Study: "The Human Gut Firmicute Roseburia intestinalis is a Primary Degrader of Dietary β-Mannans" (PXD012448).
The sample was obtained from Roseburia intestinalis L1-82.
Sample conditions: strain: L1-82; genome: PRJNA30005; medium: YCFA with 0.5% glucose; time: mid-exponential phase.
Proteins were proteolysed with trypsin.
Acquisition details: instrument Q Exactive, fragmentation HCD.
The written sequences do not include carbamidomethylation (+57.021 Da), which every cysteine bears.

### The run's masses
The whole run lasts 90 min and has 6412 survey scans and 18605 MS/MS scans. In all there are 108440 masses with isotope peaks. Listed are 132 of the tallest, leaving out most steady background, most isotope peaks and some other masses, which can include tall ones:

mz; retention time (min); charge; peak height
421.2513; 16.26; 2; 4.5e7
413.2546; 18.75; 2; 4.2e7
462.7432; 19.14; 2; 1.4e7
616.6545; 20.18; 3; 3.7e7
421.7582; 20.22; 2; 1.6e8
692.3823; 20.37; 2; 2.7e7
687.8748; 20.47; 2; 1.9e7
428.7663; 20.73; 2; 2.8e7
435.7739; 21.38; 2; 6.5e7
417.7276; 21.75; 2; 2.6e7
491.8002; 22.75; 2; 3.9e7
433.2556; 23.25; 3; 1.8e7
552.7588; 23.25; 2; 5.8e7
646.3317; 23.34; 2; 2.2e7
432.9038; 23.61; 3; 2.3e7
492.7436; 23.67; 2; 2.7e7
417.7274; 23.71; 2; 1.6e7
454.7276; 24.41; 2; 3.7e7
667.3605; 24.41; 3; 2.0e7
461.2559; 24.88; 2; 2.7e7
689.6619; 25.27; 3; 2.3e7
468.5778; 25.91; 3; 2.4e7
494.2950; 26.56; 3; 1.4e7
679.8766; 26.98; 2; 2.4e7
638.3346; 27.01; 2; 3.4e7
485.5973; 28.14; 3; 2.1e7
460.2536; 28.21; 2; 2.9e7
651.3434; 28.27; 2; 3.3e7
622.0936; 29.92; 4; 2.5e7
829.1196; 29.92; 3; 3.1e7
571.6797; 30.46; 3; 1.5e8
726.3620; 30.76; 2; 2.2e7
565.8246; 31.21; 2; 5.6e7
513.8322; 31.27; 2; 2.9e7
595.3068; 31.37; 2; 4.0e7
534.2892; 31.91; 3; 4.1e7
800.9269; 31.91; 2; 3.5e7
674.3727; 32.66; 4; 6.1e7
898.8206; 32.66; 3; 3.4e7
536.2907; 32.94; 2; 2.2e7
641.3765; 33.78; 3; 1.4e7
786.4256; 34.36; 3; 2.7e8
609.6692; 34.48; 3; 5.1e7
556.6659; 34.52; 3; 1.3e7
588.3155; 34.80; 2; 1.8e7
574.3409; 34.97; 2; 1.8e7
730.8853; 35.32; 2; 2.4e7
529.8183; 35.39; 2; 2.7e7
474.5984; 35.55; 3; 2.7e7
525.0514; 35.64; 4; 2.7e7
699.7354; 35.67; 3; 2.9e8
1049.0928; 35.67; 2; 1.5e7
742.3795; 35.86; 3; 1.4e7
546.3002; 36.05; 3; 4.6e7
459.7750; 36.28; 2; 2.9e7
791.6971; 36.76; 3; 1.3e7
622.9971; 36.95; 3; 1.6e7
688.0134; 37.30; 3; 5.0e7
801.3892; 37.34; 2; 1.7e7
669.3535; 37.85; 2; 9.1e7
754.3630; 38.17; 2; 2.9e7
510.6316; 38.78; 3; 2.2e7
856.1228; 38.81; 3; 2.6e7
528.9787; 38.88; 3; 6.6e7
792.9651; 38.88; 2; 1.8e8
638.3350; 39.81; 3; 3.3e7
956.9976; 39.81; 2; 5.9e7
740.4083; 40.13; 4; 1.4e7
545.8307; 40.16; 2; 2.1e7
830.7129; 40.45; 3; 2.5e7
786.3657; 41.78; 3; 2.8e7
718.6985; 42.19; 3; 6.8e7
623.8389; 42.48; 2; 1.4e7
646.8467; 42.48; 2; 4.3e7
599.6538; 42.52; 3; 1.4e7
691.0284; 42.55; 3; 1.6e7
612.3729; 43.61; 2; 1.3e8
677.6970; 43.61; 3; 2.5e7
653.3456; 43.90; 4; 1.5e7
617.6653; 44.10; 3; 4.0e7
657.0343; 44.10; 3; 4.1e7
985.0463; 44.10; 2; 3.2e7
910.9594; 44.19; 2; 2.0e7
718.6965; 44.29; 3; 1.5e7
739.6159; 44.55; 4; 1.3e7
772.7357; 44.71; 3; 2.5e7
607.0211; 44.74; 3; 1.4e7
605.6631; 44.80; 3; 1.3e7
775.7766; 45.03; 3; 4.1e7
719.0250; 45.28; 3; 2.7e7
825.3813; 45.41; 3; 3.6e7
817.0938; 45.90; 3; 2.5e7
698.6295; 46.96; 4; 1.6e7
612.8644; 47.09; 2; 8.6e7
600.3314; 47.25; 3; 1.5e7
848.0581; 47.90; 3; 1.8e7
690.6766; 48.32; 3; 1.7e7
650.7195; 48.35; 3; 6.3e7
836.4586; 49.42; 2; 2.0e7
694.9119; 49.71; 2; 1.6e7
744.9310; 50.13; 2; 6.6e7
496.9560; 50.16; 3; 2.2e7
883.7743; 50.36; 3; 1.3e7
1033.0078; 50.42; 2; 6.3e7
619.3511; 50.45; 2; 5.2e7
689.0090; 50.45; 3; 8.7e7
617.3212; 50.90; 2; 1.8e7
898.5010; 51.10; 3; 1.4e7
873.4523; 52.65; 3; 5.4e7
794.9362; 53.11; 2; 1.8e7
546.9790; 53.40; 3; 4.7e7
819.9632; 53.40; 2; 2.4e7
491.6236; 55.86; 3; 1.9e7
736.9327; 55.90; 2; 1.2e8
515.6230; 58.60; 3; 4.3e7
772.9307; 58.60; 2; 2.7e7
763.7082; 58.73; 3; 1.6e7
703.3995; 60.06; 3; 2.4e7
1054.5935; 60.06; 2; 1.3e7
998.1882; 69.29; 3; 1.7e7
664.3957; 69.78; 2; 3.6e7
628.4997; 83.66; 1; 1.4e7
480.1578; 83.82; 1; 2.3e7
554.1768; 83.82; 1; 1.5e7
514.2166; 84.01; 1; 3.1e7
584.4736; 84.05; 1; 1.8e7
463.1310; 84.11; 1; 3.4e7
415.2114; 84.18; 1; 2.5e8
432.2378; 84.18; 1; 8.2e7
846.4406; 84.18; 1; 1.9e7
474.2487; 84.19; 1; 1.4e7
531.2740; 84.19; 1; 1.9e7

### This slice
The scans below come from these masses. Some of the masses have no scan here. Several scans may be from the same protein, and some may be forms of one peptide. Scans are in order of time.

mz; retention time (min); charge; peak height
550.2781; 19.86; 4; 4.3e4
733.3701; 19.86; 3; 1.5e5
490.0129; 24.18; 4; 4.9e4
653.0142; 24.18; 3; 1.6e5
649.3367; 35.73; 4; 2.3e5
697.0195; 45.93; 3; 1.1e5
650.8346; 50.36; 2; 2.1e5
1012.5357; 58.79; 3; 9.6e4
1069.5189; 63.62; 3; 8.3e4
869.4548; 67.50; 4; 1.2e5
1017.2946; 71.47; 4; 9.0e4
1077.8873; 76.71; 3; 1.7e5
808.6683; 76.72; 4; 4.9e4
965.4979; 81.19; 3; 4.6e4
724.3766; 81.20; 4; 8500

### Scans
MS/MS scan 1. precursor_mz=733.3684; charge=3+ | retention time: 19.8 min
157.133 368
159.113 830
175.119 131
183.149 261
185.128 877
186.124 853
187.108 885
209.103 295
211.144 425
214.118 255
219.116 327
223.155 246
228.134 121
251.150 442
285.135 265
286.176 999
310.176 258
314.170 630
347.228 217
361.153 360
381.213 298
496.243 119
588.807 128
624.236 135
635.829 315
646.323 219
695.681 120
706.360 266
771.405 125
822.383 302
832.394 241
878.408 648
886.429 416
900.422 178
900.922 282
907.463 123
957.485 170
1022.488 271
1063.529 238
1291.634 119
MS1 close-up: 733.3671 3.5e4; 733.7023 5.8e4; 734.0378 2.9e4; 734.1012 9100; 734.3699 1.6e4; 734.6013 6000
Interpretation: IAELKDEGTVQQDKFDAYK (confidence 99%)
From: Cysteine--tRNA ligase (cysS, C7GEZ4)
Explained peaks:
310.176	y2
381.213	y3
496.243	y4
771.405	y6
886.429	y7
822.383	y14++
185.128	b2
314.170	b3
957.485	b9
157.133	a2
286.176	a3

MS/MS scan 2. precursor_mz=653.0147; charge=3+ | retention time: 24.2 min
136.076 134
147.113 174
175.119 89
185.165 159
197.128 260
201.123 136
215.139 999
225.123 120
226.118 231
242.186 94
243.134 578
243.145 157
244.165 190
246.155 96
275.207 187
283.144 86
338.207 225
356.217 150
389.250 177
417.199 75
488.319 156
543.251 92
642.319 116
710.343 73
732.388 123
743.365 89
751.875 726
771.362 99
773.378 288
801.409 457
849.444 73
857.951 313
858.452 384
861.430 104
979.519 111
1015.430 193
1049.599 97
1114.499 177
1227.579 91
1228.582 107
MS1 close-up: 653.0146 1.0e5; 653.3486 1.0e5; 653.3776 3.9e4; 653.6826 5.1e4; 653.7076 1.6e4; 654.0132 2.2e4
Interpretation: ELLVGVRDDVEEDVNKK (confidence 99%)
From: Cysteine--tRNA ligase (cysS, C7GEZ4)
Explained peaks:
147.113	y1
275.207	y2
389.250	y3
488.319	y4
732.388	y6
861.430	y7
751.875	y13++
801.409	y14++
857.951	y15++
243.134	b2
356.217	b3
743.365	y13-NH3++
849.444	y15-NH3++
225.123	b2-H2O
338.207	b3-H2O
979.519	b9-H2O
215.139	a2
243.145	int. NK
858.452	y15++ isotope

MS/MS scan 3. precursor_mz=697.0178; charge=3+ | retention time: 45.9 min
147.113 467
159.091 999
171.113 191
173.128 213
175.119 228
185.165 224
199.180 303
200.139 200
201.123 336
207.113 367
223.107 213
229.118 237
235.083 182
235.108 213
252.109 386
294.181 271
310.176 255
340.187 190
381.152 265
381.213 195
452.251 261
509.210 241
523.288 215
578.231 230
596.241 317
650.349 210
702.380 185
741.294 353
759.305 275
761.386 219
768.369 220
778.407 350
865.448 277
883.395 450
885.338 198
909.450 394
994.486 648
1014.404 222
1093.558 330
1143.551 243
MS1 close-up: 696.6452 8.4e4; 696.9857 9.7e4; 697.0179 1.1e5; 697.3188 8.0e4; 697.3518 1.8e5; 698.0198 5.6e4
Interpretation: KPLEFSYEVLDNMAAAYK (confidence 99%)
From: Cysteine--tRNA ligase (cysS, C7GEZ4)
Explained peaks:
147.113	y1
310.176	y2
381.213	y3
452.251	y4
523.288	y5
768.369	y7
883.395	y8
702.380	b6
865.448	b7
994.486	b8
1093.558	b9
340.187	int. PLE
Probable co-eluting peptide: NHEQSYWSFMQENLFK/3 at m/z 696.65, with b2 252.109, y2 294.181, b3 381.152, b4 509.210, b5 596.241, y5 650.349, b6 759.305, y6 778.407, y7 909.450, y9 1143.551

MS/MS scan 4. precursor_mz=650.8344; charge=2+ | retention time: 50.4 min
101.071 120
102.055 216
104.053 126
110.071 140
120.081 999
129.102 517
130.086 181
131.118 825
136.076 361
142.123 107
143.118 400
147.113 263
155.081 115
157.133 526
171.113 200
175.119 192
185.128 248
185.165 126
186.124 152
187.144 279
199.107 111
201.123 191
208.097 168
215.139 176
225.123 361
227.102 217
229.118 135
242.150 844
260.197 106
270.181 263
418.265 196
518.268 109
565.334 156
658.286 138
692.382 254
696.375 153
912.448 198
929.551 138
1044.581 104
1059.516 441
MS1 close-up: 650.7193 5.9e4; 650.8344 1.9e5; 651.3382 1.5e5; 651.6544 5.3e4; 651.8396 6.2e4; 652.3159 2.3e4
Interpretation: LQFTDMFGTLK (confidence 99%)
From: Glutamine synthetase (glnA_2, A0AAQ2UGI9)
Explained peaks:
147.113	y1
260.197	y2
418.265	y4
565.334	y5
696.375	y6
912.448	y8
1059.516	y9
242.150	b2
129.102	y1-H2O
130.086	y1-NH3
225.123	b2-NH3
101.071	imm. Q
104.053	imm. M
120.081	imm. F

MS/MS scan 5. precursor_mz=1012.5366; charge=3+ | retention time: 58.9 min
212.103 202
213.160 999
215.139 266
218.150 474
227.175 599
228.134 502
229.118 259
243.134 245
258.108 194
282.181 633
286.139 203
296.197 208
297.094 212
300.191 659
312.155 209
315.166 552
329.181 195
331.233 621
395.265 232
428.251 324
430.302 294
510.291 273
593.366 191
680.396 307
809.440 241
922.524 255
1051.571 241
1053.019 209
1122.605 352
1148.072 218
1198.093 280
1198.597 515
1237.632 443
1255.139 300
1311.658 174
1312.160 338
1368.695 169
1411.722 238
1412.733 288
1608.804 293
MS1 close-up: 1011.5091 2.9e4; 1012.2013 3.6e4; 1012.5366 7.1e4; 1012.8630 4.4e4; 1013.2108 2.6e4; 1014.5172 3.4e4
Interpretation: VLSLNLTTAQADAKEEIDAELESYVLAK with an M+1 precursor (confidence 80%); VLSLNLTTAQ[+0.9840]ADAKEEIDAELESYVLAK (confidence 15%)
From: Cysteine--tRNA ligase (cysS, C7GEZ4)
Explained peaks (top candidate):
218.150	y2
331.233	y3
430.302	y4
593.366	y5
680.396	y6
809.440	y7
922.524	y8
1051.571	y9
1122.605	y10
1237.632	y11
1608.804	y14
1198.093	y22++
1311.658	y24++
1411.722	y26++
213.160	b2
300.191	b3
1053.019	y19-NH3++
282.181	b3-H2O
395.265	b4-H2O
510.291	b5-NH3
215.139	int. LT
228.134	int. LN
229.118	int. ID
243.134	int. EI
258.108	int. ADA
315.166	int. SLN
329.181	int. NLT
428.251	int. LSLN
1198.597	y22++ isotope
1312.160	y24++ isotope

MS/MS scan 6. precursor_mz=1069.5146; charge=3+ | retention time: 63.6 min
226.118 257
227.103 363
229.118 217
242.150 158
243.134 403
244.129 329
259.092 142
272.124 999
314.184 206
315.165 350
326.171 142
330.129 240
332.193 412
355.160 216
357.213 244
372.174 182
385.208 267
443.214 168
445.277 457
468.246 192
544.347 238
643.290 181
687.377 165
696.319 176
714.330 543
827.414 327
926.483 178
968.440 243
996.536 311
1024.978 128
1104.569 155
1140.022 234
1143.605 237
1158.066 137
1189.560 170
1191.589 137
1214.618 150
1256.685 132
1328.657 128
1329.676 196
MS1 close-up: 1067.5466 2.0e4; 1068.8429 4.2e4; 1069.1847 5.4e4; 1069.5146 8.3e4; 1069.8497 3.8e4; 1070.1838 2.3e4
Interpretation: IEESDM[+15.9949]YLYPDLDTFVIFPWRPQQGK with an M+3 precursor (confidence 90%)
From: Glutamine synthetase (glnA_2, A0AAQ2UGI9)
Explained peaks:
332.193	y3
996.536	y8
1143.605	y9
1256.685	y10
243.134	b2
372.174	b3
314.184	y3-H2O
315.165	y3-NH3
326.171	int. PDL

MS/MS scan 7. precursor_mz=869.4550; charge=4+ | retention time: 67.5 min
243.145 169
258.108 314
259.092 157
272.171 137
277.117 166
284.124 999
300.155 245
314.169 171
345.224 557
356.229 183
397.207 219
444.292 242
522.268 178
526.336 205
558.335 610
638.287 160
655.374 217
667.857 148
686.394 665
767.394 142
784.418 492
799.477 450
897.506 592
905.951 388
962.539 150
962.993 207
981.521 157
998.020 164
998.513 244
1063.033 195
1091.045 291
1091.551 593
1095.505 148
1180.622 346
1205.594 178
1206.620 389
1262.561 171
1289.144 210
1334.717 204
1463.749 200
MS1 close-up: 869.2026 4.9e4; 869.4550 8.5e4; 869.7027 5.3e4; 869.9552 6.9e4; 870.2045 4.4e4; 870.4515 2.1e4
Interpretation: NKLGIEELPADLGEALAEFEKDEYLQNVLGR with an M+1 precursor (confidence 99%)
From: Glutamine synthetase (glnA_2, A0AAQ2UGI9)
Explained peaks:
345.224	y3
444.292	y4
558.335	y5
686.394	y6
799.477	y7
962.539	y8
1206.620	y10
667.857	y11++
1463.749	y12
905.951	y15++
998.020	y17++
1091.045	y19++
1289.144	y23++
243.145	b2
356.229	b3
526.336	b5
655.374	b6
784.418	b7
897.506	b8
1180.622	b11
767.394	b7-NH3
258.108	int. GEA
259.092	int. EE
277.117	int. EF
284.124	int. PAD
300.155	int. GIE
314.169	int. EAL
397.207	int. LPAD
998.513	y17++ isotope
1091.551	y19++ isotope

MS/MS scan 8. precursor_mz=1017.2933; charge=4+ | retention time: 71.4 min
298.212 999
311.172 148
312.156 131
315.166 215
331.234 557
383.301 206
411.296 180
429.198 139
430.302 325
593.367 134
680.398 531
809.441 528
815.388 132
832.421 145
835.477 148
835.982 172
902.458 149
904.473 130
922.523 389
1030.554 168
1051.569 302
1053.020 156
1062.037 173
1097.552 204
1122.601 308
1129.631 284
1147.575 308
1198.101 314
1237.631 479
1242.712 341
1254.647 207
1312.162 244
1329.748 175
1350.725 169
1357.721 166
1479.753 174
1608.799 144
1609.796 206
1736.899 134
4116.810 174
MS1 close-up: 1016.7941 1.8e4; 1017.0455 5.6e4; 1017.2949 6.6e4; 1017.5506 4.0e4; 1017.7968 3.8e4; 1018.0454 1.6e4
Interpretation: LALINDFDKVLSLNLTTAQADAKEEIDAELESYVLAK with an M+2 precursor (confidence 95%)
From: Cysteine--tRNA ligase (cysS, C7GEZ4)
Explained peaks:
331.234	y3
430.302	y4
593.367	y5
680.398	y6
809.441	y7
922.523	y8
1051.569	y9
1122.601	y10
1237.631	y11
1350.725	y12
1479.753	y13
1608.799	y14
1736.899	y15
904.473	y16++
1147.575	y21++
1198.101	y22++
1254.647	y23++
298.212	b3
411.296	b4
902.458	b8
1030.554	b9
1129.631	b10
1242.712	b11
1329.748	b12
835.477	b15++
1357.721	b25++
1053.020	y19-NH3++
383.301	a4
315.166	int. SLN
429.198	int. EIDA
835.982	b15++ isotope
1609.796	y14 isotope

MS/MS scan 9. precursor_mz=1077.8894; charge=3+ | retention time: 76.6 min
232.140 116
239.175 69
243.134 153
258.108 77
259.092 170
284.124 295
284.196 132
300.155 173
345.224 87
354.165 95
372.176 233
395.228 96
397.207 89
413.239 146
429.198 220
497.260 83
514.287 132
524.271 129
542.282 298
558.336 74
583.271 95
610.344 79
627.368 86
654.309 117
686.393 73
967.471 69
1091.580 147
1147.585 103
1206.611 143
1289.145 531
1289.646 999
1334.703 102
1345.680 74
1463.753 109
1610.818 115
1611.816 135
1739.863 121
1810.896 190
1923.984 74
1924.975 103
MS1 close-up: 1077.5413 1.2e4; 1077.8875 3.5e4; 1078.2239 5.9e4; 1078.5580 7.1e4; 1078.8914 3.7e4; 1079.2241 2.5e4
Interpretation: LGIEELPADLGEALAEFEKDEYLQNVLGR (confidence 99%)
From: Glutamine synthetase (glnA_2, A0AAQ2UGI9)
Explained peaks:
232.140	y2
345.224	y3
558.336	y5
686.393	y6
1091.580	y9
1206.611	y10
1334.703	y11
1463.753	y12
1610.818	y13
1739.863	y14
1810.896	y15
1923.984	y16
1147.585	y20++
1289.145	y23++
1345.680	y24++
284.196	b3
413.239	b4
542.282	b5
395.228	b4-H2O
524.271	b5-H2O
514.287	a5
243.134	int. IE
258.108	int. GEA
259.092	int. EE
284.124	int. PAD
300.155	int. GIE
354.165	int. IEE-H2O
372.176	int. IEE
397.207	int. LPAD
429.198	int. GIEE
583.271	int. PADLGE
1289.646	y23++ isotope
1611.816	y13 isotope
1924.975	y16 isotope

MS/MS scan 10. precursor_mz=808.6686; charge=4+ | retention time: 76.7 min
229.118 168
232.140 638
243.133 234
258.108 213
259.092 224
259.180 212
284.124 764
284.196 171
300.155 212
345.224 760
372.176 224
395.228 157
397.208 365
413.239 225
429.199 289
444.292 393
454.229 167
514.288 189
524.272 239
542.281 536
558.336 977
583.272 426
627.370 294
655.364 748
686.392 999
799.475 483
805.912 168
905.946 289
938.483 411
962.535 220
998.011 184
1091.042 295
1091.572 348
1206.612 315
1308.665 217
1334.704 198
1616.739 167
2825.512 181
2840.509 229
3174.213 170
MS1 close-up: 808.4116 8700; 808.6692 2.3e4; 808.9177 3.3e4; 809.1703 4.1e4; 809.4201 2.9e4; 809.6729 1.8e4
The same neutral mass as scan 9, at another charge and at about the same time. The peaks in common include scan 9's b5, y2, y3, y5, y6, y9, y10 and y11.
Interpretation: LGIEELPADLGEALAEFEKDEYLQNVLGR (confidence 99%)
From: Glutamine synthetase (glnA_2, A0AAQ2UGI9)
Explained peaks:
232.140	y2
345.224	y3
444.292	y4
558.336	y5
686.392	y6
799.475	y7
962.535	y8
1091.572	y9
1206.612	y10
1334.704	y11
805.912	y13++
905.946	y15++
998.011	y17++
1091.042	y19++
284.196	b3
413.239	b4
542.281	b5
655.364	b6
938.483	b9
1308.665	b13
395.228	b4-H2O
524.272	b5-H2O
514.288	a5
627.370	a6
229.118	int. DL
243.133	int. IE
258.108	int. GEA
259.092	int. EE
284.124	int. PAD
300.155	int. GIE
372.176	int. IEE
397.208	int. LPAD
429.199	int. GIEE
454.229	int. PADLG
583.272	int. PADLGE

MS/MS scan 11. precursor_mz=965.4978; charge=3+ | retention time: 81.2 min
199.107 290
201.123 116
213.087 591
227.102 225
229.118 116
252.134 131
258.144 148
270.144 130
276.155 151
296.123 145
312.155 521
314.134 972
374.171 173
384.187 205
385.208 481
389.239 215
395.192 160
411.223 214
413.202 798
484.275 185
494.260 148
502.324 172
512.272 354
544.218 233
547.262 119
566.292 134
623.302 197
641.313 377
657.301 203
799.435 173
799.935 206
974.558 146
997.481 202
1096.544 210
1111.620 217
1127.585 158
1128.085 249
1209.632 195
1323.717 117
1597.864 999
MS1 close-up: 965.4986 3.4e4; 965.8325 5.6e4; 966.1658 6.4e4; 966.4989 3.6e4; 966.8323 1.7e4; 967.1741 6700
Interpretation: TPDVVEPATNCIPEFIHMIEVLLEK (confidence 90%)
From: Cysteine--tRNA ligase (cysS, C7GEZ4)
Explained peaks:
276.155	y2
389.239	y3
502.324	y4
974.558	y8
1111.620	y9
1597.864	y13
799.435	y13++
1127.585	y19++
199.107	b2
314.134	b3
413.202	b4
512.272	b5
641.313	b6
258.144	y2-H2O
296.123	b3-H2O
395.192	b4-H2O
494.260	b5-H2O
623.302	b6-H2O
385.208	a4
484.275	a5
201.123	int. VE-CO
213.087	int. PD
227.102	int. EP
229.118	int. VE
252.134	int. PAT-H2O
270.144	int. PAT
312.155	int. PDV
374.171	int. PEF
384.187	int. PATN
411.223	int. PDVV
544.218	int. PATNC
657.301	int. PATNCI
799.935	y13++ isotope
1128.085	y19++ isotope

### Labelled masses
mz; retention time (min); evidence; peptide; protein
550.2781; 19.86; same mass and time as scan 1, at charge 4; IAELKDEGTVQQDKFDAYK; cysS
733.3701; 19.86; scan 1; IAELKDEGTVQQDKFDAYK; cysS
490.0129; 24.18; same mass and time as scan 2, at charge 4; ELLVGVRDDVEEDVNKK; cysS
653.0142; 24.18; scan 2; ELLVGVRDDVEEDVNKK; cysS
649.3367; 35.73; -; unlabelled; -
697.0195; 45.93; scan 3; KPLEFSYEVLDNMAAAYK; cysS
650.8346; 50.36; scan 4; LQFTDMFGTLK; Glutamine synthetase (A0AAQ2UGI9)
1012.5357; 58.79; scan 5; VLSLNLTTAQADAKEEIDAELESYVLAK with an M+1 precursor (uncertain); cysS
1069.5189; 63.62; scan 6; IEESDM[+15.9949]YLYPDLDTFVIFPWRPQQGK with an M+3 precursor; Glutamine synthetase (A0AAQ2UGI9)
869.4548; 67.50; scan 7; NKLGIEELPADLGEALAEFEKDEYLQNVLGR with an M+1 precursor; Glutamine synthetase (A0AAQ2UGI9)
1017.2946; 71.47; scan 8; LALINDFDKVLSLNLTTAQADAKEEIDAELESYVLAK with an M+2 precursor; cysS
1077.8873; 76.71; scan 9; LGIEELPADLGEALAEFEKDEYLQNVLGR; Glutamine synthetase (A0AAQ2UGI9)
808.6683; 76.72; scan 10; LGIEELPADLGEALAEFEKDEYLQNVLGR; Glutamine synthetase (A0AAQ2UGI9)
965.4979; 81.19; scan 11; TPDVVEPATNCIPEFIHMIEVLLEK; cysS
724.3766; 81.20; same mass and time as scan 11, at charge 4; TPDVVEPATNCIPEFIHMIEVLLEK; cysS

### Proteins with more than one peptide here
- Scans 1, 2, 3, 5, 8 and 11: 6 peptides of Cysteine--tRNA ligase (cysS, C7GEZ4). These scans cover residues 120-144, 174-190, 318-335, 341-359 and 393-429 of its 471 residues.
- Scans 4, 6, 7, 9 and 10: 4 peptides of Glutamine synthetase (glnA_2, A0AAQ2UGI9). These scans cover residues 23-33, 63-88 and 380-410 of its 443 residues.